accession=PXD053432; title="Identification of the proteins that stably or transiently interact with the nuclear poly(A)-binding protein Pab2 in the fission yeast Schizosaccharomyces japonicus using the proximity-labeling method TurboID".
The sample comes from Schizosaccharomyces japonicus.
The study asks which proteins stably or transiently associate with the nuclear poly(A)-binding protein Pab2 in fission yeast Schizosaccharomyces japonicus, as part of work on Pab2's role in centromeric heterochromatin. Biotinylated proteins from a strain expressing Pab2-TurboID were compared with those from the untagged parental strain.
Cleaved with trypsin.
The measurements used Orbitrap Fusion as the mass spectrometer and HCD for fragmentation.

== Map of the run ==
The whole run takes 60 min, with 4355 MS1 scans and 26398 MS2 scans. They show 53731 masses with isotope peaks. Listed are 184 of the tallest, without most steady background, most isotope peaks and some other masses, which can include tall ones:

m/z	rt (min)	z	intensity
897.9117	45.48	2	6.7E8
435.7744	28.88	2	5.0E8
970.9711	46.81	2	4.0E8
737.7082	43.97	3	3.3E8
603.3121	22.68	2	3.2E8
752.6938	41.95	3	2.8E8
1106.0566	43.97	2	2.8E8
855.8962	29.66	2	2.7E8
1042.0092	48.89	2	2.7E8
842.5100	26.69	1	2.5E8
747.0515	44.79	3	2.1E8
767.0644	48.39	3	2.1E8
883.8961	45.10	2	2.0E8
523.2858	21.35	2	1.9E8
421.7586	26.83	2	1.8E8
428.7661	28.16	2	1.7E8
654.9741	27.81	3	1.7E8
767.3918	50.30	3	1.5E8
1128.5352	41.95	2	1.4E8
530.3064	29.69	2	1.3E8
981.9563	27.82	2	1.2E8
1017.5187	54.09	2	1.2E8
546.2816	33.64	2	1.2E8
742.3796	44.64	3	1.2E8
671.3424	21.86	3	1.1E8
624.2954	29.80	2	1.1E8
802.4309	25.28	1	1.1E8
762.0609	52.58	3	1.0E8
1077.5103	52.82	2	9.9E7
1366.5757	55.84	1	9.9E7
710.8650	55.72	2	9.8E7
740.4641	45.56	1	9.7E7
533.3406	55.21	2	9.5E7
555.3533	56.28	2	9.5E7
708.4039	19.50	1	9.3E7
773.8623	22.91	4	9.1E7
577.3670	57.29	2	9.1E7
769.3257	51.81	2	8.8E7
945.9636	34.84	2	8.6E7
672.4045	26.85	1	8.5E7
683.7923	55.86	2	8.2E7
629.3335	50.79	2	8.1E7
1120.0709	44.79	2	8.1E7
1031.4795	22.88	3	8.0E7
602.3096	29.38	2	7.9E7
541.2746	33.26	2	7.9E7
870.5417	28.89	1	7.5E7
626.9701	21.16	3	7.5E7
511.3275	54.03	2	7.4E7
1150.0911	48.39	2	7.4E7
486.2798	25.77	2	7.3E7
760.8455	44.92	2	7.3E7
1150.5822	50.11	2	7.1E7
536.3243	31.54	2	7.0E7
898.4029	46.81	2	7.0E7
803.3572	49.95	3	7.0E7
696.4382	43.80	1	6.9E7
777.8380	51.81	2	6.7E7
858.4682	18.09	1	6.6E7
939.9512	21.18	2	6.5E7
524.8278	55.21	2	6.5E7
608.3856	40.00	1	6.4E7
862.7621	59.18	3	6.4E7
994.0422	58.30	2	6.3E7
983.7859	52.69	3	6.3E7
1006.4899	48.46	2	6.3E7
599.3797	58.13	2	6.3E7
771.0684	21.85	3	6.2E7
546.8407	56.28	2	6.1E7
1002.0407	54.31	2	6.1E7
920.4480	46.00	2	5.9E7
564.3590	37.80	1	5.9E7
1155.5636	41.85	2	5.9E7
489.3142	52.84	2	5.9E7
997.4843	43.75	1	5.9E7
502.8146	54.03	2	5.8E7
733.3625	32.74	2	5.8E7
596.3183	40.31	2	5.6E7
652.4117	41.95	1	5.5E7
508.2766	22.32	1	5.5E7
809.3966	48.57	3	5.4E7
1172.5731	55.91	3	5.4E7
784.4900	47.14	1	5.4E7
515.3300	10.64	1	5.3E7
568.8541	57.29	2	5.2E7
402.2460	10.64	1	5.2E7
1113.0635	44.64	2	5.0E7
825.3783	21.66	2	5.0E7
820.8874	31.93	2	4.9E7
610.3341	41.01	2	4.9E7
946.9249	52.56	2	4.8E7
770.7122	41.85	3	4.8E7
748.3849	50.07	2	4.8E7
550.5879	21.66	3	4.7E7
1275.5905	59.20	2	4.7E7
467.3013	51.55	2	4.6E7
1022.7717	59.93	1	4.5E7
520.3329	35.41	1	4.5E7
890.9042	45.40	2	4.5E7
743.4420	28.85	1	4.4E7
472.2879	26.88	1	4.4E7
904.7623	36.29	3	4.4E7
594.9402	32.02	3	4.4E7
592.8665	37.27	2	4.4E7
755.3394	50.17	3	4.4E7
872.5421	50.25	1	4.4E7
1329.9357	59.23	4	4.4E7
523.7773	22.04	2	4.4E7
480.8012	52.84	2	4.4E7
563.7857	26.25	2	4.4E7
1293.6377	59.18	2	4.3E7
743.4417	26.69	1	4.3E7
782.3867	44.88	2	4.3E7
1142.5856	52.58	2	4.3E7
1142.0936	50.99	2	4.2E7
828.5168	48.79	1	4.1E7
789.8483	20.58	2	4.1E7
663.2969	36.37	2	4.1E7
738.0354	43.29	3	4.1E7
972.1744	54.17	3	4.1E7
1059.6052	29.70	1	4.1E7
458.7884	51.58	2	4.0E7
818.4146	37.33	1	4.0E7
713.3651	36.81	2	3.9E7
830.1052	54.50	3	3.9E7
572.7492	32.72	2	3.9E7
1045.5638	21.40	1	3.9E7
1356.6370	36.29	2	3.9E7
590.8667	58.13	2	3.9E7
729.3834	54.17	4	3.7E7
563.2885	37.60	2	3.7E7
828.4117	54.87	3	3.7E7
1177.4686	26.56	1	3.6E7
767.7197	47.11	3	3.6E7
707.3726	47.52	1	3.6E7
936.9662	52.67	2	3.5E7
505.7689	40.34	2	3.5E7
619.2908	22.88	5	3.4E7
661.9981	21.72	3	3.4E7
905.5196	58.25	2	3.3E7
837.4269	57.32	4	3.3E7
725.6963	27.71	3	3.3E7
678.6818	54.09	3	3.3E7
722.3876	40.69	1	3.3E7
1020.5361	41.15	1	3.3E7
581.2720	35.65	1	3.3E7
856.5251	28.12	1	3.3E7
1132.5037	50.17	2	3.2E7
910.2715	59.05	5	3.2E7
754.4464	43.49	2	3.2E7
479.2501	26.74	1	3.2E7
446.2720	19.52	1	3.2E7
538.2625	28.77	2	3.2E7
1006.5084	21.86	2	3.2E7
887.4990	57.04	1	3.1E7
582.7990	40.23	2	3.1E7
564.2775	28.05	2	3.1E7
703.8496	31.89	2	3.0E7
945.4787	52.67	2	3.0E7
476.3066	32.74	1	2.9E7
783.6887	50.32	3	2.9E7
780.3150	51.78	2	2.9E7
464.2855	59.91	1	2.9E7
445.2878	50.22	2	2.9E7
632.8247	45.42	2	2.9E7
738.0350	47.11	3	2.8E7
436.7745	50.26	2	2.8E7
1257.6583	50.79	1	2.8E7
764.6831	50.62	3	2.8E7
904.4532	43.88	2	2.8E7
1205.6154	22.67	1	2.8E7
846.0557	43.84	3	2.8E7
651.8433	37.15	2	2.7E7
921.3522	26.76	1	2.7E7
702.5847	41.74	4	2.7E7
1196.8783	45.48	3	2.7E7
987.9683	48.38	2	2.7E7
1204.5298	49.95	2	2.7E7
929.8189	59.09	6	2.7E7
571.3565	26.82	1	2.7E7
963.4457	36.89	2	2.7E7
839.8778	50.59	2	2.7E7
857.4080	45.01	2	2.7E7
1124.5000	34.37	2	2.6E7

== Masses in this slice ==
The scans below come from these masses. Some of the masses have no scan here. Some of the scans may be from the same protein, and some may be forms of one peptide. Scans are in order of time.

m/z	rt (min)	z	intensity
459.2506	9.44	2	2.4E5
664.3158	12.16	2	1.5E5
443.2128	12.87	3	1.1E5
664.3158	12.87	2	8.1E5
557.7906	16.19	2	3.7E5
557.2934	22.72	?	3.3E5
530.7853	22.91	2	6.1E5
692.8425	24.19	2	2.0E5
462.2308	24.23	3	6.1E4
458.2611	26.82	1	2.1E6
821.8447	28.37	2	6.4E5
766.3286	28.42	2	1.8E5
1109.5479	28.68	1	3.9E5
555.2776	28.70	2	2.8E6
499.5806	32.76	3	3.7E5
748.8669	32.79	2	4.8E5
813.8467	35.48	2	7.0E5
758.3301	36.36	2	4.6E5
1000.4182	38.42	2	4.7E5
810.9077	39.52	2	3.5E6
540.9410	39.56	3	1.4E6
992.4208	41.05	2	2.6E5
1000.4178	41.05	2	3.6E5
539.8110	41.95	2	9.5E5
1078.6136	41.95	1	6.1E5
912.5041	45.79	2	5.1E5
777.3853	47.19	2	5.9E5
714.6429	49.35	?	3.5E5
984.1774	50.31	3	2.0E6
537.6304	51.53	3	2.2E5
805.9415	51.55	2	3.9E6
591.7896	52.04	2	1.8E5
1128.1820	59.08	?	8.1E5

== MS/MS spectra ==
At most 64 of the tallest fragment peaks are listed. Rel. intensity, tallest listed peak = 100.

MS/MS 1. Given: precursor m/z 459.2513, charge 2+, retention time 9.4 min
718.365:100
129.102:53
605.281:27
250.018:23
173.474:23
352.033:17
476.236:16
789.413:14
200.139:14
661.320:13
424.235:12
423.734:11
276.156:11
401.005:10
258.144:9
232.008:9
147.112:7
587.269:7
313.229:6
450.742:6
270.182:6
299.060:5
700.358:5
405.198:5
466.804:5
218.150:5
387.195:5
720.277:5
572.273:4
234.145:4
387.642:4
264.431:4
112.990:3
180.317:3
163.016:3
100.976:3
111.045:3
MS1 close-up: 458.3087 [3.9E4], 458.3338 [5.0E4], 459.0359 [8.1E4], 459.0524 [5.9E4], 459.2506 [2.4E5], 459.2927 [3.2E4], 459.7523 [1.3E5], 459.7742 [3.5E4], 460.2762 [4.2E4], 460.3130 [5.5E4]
Matched peaks: y1-H2O+ 129.102; y1+ 147.112; b2+ 200.139; y2-H2O+ 258.144; y2+ 276.156; b3+ 313.229; y3-H2O+ 387.195; y3+ 405.198; y7++ 423.734; y7++ M+1 424.235; precursor-NH3++ 450.742; y4+ 476.236; y5-H2O+ 587.269; y5+ 605.281; y6-H2O+ 700.358; y6+ 718.365
What it could be:
- AKLEAEEK	0.99
Source protein: Translation initiation factor eIF4G (tif471, B6JZC5)

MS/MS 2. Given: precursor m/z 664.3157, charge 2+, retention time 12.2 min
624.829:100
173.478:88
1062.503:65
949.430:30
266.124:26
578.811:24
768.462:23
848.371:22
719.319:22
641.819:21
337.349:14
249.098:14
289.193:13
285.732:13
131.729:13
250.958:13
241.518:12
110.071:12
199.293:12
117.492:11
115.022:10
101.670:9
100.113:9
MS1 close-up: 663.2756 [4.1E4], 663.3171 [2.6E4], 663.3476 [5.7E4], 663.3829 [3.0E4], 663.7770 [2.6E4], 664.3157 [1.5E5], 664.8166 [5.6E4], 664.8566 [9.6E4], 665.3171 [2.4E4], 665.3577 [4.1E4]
Matched peaks: H immonium 110.071; b2-NH3+ 249.098; b2+ 266.124; y7+ 848.371; y9+ 1062.503
What it could be:
- HQLTEEEASQR	0.90
Source protein: Translation initiation factor eIF4G (tif471, B6JZC5)

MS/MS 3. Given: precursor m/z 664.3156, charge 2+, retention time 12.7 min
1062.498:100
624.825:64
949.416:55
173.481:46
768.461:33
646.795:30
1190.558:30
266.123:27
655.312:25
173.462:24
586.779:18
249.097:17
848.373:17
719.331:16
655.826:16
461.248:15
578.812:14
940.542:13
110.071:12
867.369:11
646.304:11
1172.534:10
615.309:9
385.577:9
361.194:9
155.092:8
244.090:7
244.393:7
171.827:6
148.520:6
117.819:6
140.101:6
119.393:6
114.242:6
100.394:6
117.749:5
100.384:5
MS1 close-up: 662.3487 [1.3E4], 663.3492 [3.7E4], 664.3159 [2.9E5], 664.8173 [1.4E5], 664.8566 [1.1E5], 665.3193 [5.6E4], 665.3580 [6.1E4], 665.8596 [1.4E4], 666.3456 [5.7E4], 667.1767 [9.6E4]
Same precursor as scan 2. Shared peaks include that scan's b2+, y7+ and y9+.
Matched peaks: H immonium 110.071; b2-NH3+ 249.097; b2+ 266.123; b3-H2O+ 361.194; y4+ 461.248; y10-H2O++ 586.779; precursor-H2O++ 655.312; y6+ 719.331; y7+ 848.373; b7+ 867.369; y8+ 949.416; y9+ 1062.498; y10-H2O+ 1172.534; y10+ 1190.558
What it could be:
- HQLTEEEASQR	0.99
Source protein: Translation initiation factor eIF4G (tif471, B6JZC5)

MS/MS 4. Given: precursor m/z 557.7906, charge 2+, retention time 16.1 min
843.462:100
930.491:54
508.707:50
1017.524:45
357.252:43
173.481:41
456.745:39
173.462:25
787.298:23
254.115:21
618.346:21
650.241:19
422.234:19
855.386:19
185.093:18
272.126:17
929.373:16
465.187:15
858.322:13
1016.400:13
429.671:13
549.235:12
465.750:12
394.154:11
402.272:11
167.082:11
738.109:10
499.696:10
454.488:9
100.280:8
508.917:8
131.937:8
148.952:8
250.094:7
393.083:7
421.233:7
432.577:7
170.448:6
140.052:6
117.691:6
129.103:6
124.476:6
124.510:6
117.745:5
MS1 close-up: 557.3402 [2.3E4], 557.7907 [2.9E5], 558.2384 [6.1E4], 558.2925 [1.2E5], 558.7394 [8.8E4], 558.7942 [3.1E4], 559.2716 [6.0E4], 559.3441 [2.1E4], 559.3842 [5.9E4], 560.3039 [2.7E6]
Matched peaks: y1-H2O+ 129.103; b2-H2O+ 167.082; b2+ 185.093; b3-H2O+ 254.115; b3+ 272.126; y4+ 402.272; y8++ 422.234; y9-H2O++ 456.745; y9++ 465.750; y6+ 618.346; y8+ 843.462; b9+ 855.386; y9+ 930.491; y10+ 1017.524
What it could be:
- PSSPQSEAAIK	0.99
Source protein: Translation initiation factor eIF4G (tif471, B6JZC5)

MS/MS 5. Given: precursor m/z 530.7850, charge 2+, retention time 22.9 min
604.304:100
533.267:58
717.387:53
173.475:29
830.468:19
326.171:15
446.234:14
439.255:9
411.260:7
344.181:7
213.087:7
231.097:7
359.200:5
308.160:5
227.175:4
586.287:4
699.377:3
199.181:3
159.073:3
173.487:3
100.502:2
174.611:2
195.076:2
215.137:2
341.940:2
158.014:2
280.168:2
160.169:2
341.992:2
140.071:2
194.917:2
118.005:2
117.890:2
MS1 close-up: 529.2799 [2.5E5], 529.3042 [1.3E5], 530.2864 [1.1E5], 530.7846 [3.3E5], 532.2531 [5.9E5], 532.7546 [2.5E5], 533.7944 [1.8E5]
Matched peaks: int(LL-CO) 199.181; b2-H2O+ 213.087; int(TL) 215.137; int(LL) 227.175; b2+ 231.097; b3-H2O+ 326.171; b3+ 344.181; y3+ 359.200; b4-H2O+ 439.255; y4+ 446.234; y5+ 533.267; y6-H2O+ 586.287; y6+ 604.304; y7-H2O+ 699.377; y7+ 717.387; y8+ 830.468
What it could be:
- ETLLASSPSR	0.99
Source protein: Translation initiation factor eIF4G (tif471, B6JZC5)

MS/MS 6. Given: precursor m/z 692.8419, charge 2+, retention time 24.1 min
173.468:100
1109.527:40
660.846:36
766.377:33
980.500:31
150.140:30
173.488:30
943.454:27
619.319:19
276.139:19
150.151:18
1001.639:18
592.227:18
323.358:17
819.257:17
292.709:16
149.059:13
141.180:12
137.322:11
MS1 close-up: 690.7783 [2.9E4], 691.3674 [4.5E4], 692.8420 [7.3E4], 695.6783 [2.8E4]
Matched peaks: b2+ 276.139; b5+ 619.319; precursor-CH4SO++ 660.846; y7+ 766.377; y9+ 980.500; b10+ 1109.527
What it could be:
- M(ox)KETIGNAFTEK	0.90
Source protein: Translation initiation factor eIF4G (tif471, B6JZC5)

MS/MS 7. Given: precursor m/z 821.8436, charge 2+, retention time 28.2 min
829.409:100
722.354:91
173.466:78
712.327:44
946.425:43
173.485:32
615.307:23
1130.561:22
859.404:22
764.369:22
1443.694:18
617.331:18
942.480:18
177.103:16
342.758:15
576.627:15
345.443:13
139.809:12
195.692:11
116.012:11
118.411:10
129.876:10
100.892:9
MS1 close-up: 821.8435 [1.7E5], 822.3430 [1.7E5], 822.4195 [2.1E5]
Matched peaks: a2+ 177.103; y7+ 712.327; y8+ 859.404; y9+ 946.425
What it could be:
- GFGSSNM(ox)SFGSGSNYK	0.60
Source protein: Translation initiation factor eIF4G (tif471, B6JZC5), if the peptide is right

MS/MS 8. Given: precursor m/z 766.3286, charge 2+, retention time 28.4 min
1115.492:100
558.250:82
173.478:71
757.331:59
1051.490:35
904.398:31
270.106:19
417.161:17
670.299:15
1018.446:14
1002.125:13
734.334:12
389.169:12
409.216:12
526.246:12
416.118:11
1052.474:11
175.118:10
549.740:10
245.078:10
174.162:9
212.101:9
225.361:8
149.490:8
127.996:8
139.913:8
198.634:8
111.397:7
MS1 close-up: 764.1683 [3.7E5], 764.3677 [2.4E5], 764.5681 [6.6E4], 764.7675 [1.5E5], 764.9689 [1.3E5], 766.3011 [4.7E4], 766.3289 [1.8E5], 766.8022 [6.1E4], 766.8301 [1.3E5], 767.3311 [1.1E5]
Matched peaks: y1+ 175.118; int(PN) 212.101; int(DE) 245.078; b3-H2O+ 270.106; a4+ 389.169; y3+ 409.216; b4+ 417.161; y9-NH3++ 549.740; y9++ 558.250; y5+ 670.299; y6+ 757.331; y7+ 904.398; y8+ 1018.446; y9-CH4SO+ 1051.490; y9+ 1115.492
What it could be:
- ATDEPNFSNM(ox)YAR	0.99
Source protein: Translation initiation factor eIF4G (tif471, B6JZC5)

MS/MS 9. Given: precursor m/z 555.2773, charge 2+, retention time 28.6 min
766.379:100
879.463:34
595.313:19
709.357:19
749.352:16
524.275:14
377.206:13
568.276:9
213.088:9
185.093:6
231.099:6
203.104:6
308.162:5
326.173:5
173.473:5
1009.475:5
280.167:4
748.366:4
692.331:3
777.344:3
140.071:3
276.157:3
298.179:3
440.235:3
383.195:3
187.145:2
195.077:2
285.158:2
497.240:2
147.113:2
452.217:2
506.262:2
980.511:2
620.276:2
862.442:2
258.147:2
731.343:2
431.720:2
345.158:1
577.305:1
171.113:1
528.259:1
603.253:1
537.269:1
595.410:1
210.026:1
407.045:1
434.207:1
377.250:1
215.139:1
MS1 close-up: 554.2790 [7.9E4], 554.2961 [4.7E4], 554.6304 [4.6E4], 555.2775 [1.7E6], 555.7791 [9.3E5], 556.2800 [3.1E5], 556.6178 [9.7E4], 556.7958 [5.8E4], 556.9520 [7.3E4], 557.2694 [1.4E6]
Matched peaks: y1+ 147.113; int(IG) 171.113; int(TI-CO) 187.145; a2+ 203.104; b2-H2O+ 213.088; int(TI) 215.139; b2+ 231.099; y2-H2O+ 258.147; y2+ 276.157; int(IGN) 285.158; b3-H2O+ 326.173; y3+ 377.206; b4-H2O+ 383.195; y8-NH3++ 431.720; int(NAFT) 434.207; y8++ 440.235; b5-H2O+ 497.240; y4-H2O+ 506.262; y4+ 524.275; b6-H2O+ 568.276; y5-H2O+ 577.305; y5+ 595.313; y6-NH3+ 692.331; y6+ 709.357; y7-H2O+ 748.366; y7-NH3+ 749.352; y7+ 766.379; y8-NH3+ 862.442; y8+ 879.463; y9+ 980.511
What it could be:
- ETIGNAFTEK	0.99
Source protein: Translation initiation factor eIF4G (tif471, B6JZC5)

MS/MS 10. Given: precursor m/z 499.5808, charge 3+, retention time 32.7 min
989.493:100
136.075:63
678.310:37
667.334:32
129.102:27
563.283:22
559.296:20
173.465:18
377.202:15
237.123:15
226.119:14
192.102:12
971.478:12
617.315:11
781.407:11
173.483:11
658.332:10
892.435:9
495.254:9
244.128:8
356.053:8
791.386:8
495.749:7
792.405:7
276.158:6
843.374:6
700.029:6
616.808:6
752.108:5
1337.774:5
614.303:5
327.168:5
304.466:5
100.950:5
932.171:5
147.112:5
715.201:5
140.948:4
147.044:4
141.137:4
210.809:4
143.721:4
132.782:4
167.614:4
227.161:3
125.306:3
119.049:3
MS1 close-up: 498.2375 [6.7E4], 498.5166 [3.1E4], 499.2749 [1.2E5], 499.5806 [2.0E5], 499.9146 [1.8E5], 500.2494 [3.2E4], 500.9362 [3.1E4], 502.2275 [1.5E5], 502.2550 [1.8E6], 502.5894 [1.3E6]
Matched peaks: y1-H2O+ 129.102; Y immonium 136.075; y1+ 147.112; a2+ 237.123; int(DK) 244.128; y2+ 276.158; y3+ 377.202; y8++ 495.254; y9++ 559.296; y4+ 563.283; y10++ 616.808; y11-H2O++ 658.332; y11++ 667.334; y5+ 678.310; y6+ 791.386; y7+ 892.435; y8-H2O+ 971.478; y8+ 989.493
What it could be:
- YTDKPTLDWTEK	0.99
Source protein: Translation initiation factor eIF4G (tif471, B6JZC5)

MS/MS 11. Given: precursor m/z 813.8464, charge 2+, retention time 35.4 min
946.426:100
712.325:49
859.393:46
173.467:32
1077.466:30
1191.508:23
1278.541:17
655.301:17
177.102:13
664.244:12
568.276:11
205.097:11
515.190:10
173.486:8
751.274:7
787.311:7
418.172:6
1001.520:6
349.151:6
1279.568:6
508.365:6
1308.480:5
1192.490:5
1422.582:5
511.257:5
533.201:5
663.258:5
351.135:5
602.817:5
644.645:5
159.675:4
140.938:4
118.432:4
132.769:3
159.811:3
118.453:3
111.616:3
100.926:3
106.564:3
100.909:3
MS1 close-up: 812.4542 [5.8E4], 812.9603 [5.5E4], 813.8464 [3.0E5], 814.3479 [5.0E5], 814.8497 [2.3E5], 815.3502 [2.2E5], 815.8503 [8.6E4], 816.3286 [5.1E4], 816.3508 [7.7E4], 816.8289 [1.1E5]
Matched peaks: a2+ 177.102; b2+ 205.097; b4+ 349.151; b5-H2O+ 418.172; b6-NH3+ 533.201; y5+ 568.276; y6+ 655.301; b7-H2O+ 663.258; b7-NH3+ 664.244; y7+ 712.325; b8-NH3+ 751.274; y8+ 859.393; y9+ 946.426; y10+ 1077.466; y11+ 1191.508; y12+ 1278.541; y14+ 1422.582
What it could be:
- GFGSSNMSFGSGSNYK	0.99
Source protein: Translation initiation factor eIF4G (tif471, B6JZC5)

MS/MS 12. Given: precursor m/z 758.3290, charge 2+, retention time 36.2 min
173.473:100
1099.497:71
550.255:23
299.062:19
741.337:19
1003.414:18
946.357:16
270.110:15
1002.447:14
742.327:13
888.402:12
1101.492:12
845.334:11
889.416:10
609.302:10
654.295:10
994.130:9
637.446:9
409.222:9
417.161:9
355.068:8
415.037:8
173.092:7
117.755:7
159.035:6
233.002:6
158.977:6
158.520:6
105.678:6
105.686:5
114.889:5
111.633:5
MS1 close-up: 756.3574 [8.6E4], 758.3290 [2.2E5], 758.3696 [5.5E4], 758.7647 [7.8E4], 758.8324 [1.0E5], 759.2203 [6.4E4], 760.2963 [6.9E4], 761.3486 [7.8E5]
Against scan 8, the neutral mass is about 16.00 Da lighter. Shared peaks include scan 8's b4+ and y3+. Shifted by that mass: scan 8's y5+ to 654.295, y6+ to 741.337, y7+ to 888.402, y8+ to 1002.447, y9+ to 1099.497.
Matched peaks: b2+ 173.092; b3-H2O+ 270.110; y3+ 409.222; b4+ 417.161; y9++ 550.255; y5+ 654.295; y6+ 741.337; b8-NH3+ 845.334; y7+ 888.402; y8+ 1002.447; y9+ 1099.497
What it could be:
- ATDEPNFSNMYAR	0.99
Source protein: Translation initiation factor eIF4G (tif471, B6JZC5)

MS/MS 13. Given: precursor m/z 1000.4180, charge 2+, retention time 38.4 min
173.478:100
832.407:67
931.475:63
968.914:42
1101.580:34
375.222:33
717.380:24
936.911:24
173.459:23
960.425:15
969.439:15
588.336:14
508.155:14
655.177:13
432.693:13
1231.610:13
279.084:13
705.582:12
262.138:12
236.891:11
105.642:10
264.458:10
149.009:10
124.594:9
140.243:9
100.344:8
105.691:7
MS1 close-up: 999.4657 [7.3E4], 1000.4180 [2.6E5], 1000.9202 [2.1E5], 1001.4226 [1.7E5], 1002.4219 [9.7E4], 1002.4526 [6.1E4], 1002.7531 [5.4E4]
Matched peaks: y2+ 262.138; b2+ 279.084; y3+ 375.222; b4+ 508.155; y5+ 588.336; y6+ 717.380; y7+ 832.407; y8+ 931.475; y10+ 1101.580
What it could be:
- M(ox)MDNM(ox)DEGIVDENVLDK	0.60
- MM(ox)DNM(ox)DEGIVDENVLDK	0.40
The doubt is over which residue is modified.
Source protein: Translation initiation factor eIF4G (tif471, B6JZC5)

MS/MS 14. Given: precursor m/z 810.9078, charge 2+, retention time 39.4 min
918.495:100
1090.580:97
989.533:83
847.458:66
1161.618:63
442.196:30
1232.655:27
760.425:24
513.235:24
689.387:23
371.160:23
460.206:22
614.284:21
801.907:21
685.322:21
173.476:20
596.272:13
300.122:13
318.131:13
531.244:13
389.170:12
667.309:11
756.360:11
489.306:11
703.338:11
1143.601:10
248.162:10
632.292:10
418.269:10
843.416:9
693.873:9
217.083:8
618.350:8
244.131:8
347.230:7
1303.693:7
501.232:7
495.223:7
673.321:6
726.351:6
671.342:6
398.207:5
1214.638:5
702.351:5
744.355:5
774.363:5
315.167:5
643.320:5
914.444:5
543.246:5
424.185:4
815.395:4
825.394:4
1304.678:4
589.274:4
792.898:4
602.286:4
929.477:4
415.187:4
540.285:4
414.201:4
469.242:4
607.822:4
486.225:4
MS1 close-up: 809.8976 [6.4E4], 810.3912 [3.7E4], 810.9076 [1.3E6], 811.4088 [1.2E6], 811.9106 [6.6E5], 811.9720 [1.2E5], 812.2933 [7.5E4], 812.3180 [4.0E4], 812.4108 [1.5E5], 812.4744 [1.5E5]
Matched peaks: b2+ 217.083; int(TAA) 244.131; y2+ 248.162; b3-H2O+ 300.122; int(TAAA) 315.167; b3+ 318.131; y3+ 347.230; b4-H2O+ 371.160; b4+ 389.170; y4+ 418.269; b5-H2O+ 442.196; b5+ 460.206; y5+ 489.306; b6-H2O+ 513.235; b6+ 531.244; y14-H2O++ 607.822; b7-H2O+ 614.284; y6+ 618.350; b7+ 632.292; b8-H2O+ 685.322; y7+ 689.387; y16-H2O++ 693.873; b9-H2O+ 756.360; y8+ 760.425; b9+ 774.363; precursor-H2O++ 801.907; y9+ 847.458; y10+ 918.495; y11+ 989.533; y12+ 1090.580; y13-H2O+ 1143.601; y13+ 1161.618; y14-H2O+ 1214.638; y14+ 1232.655; y15+ 1303.693
What it could be:
- SETAAATAASAAEAAVTK	0.99
Source protein: Translation initiation factor eIF4G (tif471, B6JZC5)

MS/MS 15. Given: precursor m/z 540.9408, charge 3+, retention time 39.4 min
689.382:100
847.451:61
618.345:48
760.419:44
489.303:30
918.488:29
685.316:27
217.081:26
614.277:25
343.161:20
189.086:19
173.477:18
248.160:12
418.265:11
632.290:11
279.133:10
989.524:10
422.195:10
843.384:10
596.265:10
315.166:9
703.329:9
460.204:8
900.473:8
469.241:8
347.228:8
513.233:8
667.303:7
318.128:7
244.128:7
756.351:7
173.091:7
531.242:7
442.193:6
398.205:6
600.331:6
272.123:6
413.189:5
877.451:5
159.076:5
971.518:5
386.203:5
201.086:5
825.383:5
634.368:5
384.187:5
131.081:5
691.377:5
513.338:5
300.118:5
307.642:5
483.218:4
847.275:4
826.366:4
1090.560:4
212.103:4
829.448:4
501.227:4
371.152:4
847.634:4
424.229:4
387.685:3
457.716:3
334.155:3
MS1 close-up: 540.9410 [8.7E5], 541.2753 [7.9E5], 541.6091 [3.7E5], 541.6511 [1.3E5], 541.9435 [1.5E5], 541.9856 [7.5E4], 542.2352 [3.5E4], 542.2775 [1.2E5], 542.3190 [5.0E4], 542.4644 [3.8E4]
The same neutral mass as scan 14, at another charge and at about the same time. Shared peaks include that scan's y4+, y5+, y6+, y7+, y8+, y9+, y10+ and y11+.
Matched peaks: int(AS-CO) 131.081; int(AS) 159.076; int(TA) 173.091; a2+ 189.086; int(AE) 201.086; b2+ 217.081; int(TAA) 244.128; y2+ 248.160; int(AAE) 272.123; b3-H2O+ 300.118; int(TAAA) 315.166; b3+ 318.128; int(AAEA) 343.161; y3+ 347.228; b4-H2O+ 371.152; y4+ 418.265; y9++ 424.229; b5-H2O+ 442.193; b5+ 460.204; y5+ 489.303; b6-H2O+ 513.233; b6+ 531.242; y6-H2O+ 600.331; b7-H2O+ 614.277; y6+ 618.345; b7+ 632.290; b8-H2O+ 685.316; y7+ 689.382; b8+ 703.329; b9-H2O+ 756.351; y8+ 760.419; b10-H2O+ 843.384; y9+ 847.451; y10-H2O+ 900.473; y10+ 918.488; y11-H2O+ 971.518; y11+ 989.524
What it could be:
- SETAAATAASAAEAAVTK	0.99
Source protein: Translation initiation factor eIF4G (tif471, B6JZC5)

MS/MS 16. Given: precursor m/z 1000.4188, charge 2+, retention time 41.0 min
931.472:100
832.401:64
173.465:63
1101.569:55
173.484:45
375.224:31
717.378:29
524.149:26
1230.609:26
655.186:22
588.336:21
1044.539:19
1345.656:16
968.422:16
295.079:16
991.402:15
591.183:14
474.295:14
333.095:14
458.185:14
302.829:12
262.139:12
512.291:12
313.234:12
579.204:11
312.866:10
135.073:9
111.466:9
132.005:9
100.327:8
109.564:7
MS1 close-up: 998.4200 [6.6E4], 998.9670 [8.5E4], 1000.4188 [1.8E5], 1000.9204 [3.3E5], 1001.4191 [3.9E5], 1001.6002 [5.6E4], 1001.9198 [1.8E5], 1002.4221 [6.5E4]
Matched peaks: y2+ 262.139; b2+ 295.079; y3+ 375.224; int(VDEN) 458.185; y4+ 474.295; b4+ 524.149; y5+ 588.336; b5+ 655.186; y6+ 717.378; y7+ 832.401; y8+ 931.472; precursor-CH4SO++ 968.422; precursor-H2O++ 991.402; y9+ 1044.539; y10+ 1101.569; y11+ 1230.609; y12+ 1345.656
What it could be:
- M(ox)M(ox)DNMDEGIVDENVLDK	0.99
Source protein: Translation initiation factor eIF4G (tif471, B6JZC5)

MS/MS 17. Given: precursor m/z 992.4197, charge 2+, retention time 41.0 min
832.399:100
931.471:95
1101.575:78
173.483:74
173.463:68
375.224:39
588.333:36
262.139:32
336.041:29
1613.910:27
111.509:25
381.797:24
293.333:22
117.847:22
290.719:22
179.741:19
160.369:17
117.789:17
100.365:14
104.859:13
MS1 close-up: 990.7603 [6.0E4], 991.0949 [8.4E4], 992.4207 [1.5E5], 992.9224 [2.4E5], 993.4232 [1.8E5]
Matched peaks: y2+ 262.139; y3+ 375.224; y5+ 588.333; y7+ 832.399; y8+ 931.471; y10+ 1101.575
What it could be:
- MMDNM(ox)DEGIVDENVLDK	0.50
- M(ox)MDNMDEGIVDENVLDK	0.20
- MM(ox)DNMDEGIVDENVLDK	0.20
The doubt is over which residue is modified.
Source protein: Translation initiation factor eIF4G (tif471, B6JZC5)

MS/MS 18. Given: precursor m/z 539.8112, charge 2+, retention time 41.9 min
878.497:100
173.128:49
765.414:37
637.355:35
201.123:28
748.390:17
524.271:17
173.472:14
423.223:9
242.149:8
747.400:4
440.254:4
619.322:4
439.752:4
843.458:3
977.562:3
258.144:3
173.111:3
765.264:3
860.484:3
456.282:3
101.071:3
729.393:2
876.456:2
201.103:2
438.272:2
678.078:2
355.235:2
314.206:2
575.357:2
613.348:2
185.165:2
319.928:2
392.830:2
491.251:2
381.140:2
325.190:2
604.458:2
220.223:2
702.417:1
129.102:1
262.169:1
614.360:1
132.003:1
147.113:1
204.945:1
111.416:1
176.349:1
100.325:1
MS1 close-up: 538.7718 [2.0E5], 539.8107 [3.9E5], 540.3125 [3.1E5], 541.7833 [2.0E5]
Matched peaks: Q immonium 101.071; y1-H2O+ 129.102; y1+ 147.113; a2+ 173.128; b2+ 201.123; int(IQ) 242.149; y2-H2O+ 258.144; b3+ 314.206; int(IQL) 355.235; y3+ 423.223; y7++ 439.752; int(IQLT) 456.282; int(LTFE) 491.251; y4+ 524.271; y5+ 637.355; y6-H2O+ 747.400; y6-NH3+ 748.390; y6+ 765.414; y7-H2O+ 860.484; y7+ 878.497; y8+ 977.562
What it could be:
- TVIQLTFEK	0.99
Source protein: Translation initiation factor eIF4G (tif471, B6JZC5)

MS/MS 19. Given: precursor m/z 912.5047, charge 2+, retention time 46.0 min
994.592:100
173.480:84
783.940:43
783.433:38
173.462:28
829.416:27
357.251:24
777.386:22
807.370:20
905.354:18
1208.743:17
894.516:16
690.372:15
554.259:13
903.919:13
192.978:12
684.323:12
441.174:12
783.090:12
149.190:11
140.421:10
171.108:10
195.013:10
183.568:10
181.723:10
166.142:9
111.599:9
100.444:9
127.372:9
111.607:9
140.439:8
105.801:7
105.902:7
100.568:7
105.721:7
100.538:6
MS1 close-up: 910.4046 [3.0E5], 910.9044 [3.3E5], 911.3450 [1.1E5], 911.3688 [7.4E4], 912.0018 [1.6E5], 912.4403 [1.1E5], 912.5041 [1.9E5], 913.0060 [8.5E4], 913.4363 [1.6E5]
Matched peaks: y3+ 357.251; y14++ 783.433; y14++ M+1 783.940; b7+ 829.416; y9+ 994.592; y11+ 1208.743
What it could be:
- KEPEMTIPLEQVAPLK with an M+1 precursor	0.75
Source protein: Translation initiation factor eIF4G (tif471, B6JZC5), if the peptide is right

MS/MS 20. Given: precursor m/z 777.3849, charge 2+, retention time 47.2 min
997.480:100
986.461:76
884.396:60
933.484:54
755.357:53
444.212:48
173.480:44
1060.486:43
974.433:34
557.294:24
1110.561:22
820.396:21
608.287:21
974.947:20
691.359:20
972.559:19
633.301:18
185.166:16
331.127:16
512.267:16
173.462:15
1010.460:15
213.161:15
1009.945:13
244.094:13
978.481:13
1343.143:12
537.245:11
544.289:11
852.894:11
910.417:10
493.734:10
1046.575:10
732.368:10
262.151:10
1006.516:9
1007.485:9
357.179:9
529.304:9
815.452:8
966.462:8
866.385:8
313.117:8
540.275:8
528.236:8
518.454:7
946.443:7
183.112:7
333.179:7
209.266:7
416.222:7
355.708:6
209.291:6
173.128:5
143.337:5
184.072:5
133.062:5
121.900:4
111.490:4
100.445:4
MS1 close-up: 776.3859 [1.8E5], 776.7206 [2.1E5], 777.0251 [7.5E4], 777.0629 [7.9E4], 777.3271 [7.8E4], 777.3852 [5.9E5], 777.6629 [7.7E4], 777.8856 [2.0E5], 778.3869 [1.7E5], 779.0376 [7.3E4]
Matched peaks: a2+ 173.128; b2-H2O+ 183.112; y2+ 262.151; int(SDQ-H2O) 313.117; int(SDQ) 331.127; int(DQI) 357.179; b4+ 444.212; y4+ 537.245; b5-NH3+ 540.275; y5-CH4SO+ 544.289; b5+ 557.294; y5+ 608.287; y6-CH4SO+ 691.359; y6+ 755.357; y7-CH4SO+ 820.396; y7-H2O+ 866.385; y7+ 884.396; y8-CH4SO+ 933.484; y8+ 997.480; y9+ 1110.561
What it could be:
- ISDQILEFAM(ox)QSR	0.99
Source protein: Translation initiation factor eIF4G (tif471, B6JZC5)

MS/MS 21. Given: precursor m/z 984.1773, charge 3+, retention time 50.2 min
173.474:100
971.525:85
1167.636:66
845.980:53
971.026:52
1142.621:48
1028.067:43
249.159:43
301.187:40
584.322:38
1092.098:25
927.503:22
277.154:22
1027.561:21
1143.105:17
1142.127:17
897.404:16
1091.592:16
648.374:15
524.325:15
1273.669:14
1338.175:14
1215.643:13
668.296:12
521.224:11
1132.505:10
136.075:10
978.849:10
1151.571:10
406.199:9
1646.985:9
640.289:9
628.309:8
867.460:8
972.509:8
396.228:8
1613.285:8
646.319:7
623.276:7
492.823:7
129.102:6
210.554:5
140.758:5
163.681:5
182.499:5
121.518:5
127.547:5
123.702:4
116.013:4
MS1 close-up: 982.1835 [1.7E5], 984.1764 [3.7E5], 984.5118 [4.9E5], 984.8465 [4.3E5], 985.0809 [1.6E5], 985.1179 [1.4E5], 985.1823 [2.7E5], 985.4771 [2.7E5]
Matched peaks: y1-H2O+ 129.102; Y immonium 136.075; a2+ 249.159; b2+ 277.154; y3+ 301.187; b3+ 406.199; b4+ 521.224; y12++ 584.322; y13++ 648.374; b5+ 668.296; y17++ 845.980; b7+ 897.404; y18++ 927.503; y19++ 971.026; y19++ M+1 971.525; y20++ 1027.561; y20++ M+1 1028.067; y21++ 1091.592; y21++ M+1 1092.098; y22++ 1142.127; y12+ 1167.636; y23++ 1215.643
What it could be:
- YIEDFTQISYPANIKPPSSSIGQIPGK	0.90
Source protein: Translation initiation factor eIF4G (tif471, B6JZC5)

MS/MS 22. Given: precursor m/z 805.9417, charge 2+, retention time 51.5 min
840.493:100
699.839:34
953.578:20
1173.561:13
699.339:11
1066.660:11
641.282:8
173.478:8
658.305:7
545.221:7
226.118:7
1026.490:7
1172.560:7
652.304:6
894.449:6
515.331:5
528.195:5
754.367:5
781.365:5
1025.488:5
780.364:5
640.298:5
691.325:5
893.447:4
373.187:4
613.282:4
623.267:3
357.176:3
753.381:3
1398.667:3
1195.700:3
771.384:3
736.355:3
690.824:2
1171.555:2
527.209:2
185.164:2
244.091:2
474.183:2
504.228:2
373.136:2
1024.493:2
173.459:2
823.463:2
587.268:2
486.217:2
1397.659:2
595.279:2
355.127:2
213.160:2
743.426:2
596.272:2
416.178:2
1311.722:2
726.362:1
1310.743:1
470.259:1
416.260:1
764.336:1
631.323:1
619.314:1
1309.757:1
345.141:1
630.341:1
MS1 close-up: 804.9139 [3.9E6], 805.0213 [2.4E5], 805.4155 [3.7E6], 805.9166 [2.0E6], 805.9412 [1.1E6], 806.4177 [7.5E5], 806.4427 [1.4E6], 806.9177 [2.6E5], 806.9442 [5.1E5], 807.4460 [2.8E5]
Matched peaks: int(EN) 244.091; int(TEN) 345.141; int(ENE-H2O) 355.127; int(NEL) 357.176; int(ENE) 373.136; b4+ 416.178; y3+ 416.260; int(NELI) 470.259; int(TENE) 474.183; int(ENEL) 486.217; y4+ 515.331; b5-H2O+ 527.209; b5-NH3+ 528.195; b5+ 545.221; b6-H2O+ 640.298; b6-NH3+ 641.282; b6+ 658.305; b7-H2O+ 753.381; b7-NH3+ 754.367; b7+ 771.384; y7-NH3+ 823.463; y7+ 840.493; y8+ 953.578; y9+ 1066.660; y10+ 1195.700; y11+ 1309.757
What it could be:
- ATENELIPLDVIQR	0.99
Source protein: Translation initiation factor eIF4G (tif471, B6JZC5)
Further peaks fit a co-eluting peptide: VIPQFMLQGGDFTR (2+), giving b2+ 213.160; y6+ 652.304; y7+ 780.364; y8+ 893.447; y9+ 1024.493; y10+ 1171.555

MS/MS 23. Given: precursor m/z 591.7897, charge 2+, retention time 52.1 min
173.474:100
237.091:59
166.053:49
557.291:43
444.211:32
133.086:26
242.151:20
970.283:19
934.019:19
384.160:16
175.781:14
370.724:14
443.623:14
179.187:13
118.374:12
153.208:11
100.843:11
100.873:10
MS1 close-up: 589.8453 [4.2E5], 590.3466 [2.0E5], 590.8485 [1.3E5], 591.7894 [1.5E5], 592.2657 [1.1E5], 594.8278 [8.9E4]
Relative to scan 20, this peptide measures about 371.19 Da lighter. The peaks in common include scan 20's b4+ and b5+. Moved by the same mass: that scan's y4+ to 166.053 (y1+ here), y5+ to 237.091 (y2+ here), y6+ to 384.160 (y3+ here).
Matched peaks: y1+ 166.053; y2+ 237.091; int(QI) 242.151; y3+ 384.160; b4+ 444.211; b5+ 557.291
What it could be:
- ISDQILEFAM(ox)	0.99
Source protein: Translation initiation factor eIF4G (tif471, B6JZC5)

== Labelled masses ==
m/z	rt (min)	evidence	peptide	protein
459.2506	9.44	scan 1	AKLEAEEK	tif471
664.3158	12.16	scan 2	HQLTEEEASQR	tif471
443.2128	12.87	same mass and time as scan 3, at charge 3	HQLTEEEASQR	tif471
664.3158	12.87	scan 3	HQLTEEEASQR	tif471
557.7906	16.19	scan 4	PSSPQSEAAIK	tif471
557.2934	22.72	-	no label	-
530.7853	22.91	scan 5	ETLLASSPSR	tif471
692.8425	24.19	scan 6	M(ox)KETIGNAFTEK	tif471
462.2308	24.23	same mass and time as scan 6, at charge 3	M(ox)KETIGNAFTEK	tif471
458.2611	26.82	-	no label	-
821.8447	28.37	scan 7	GFGSSNM(ox)SFGSGSNYK (uncertain)	tif471, if the peptide is right
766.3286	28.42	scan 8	ATDEPNFSNM(ox)YAR	tif471
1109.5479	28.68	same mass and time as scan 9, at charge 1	ETIGNAFTEK	tif471
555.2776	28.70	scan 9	ETIGNAFTEK	tif471
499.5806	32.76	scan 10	YTDKPTLDWTEK	tif471
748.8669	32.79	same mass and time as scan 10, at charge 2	YTDKPTLDWTEK	tif471
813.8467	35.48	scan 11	GFGSSNMSFGSGSNYK	tif471
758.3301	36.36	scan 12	ATDEPNFSNMYAR	tif471
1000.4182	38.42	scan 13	M(ox)MDNM(ox)DEGIVDENVLDK (site uncertain)	tif471
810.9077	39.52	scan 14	SETAAATAASAAEAAVTK	tif471
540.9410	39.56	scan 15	SETAAATAASAAEAAVTK	tif471
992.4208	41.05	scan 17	MMDNM(ox)DEGIVDENVLDK (site uncertain)	tif471
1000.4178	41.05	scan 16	M(ox)M(ox)DNMDEGIVDENVLDK	tif471
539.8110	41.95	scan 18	TVIQLTFEK	tif471
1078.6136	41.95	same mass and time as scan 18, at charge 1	TVIQLTFEK	tif471
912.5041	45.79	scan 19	KEPEMTIPLEQVAPLK with an M+1 precursor (uncertain)	tif471, if the peptide is right
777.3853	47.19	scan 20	ISDQILEFAM(ox)QSR	tif471
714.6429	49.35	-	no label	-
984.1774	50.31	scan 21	YIEDFTQISYPANIKPPSSSIGQIPGK	tif471
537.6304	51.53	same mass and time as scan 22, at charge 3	ATENELIPLDVIQR	tif471
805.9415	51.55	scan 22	ATENELIPLDVIQR	tif471
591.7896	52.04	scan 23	ISDQILEFAM(ox)	tif471
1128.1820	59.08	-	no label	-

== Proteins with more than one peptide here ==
- Scans 1, 2, 3, 4, 5, 6, 8, 9, 10, 11, 12, 13, 14, 15, 16, 17, 18, 20, 21, 22 and 23: 16 peptides of Translation initiation factor eIF4G (tif471, B6JZC5). These scans cover residues 435-445, 592-599, 626-643, 672-681, 688-698, 705-731, 746-769, 810-825, 889-902, 919-931, 941-962 and 967-983 of its 1299 residues. Scans 7 and 19 may belong here too.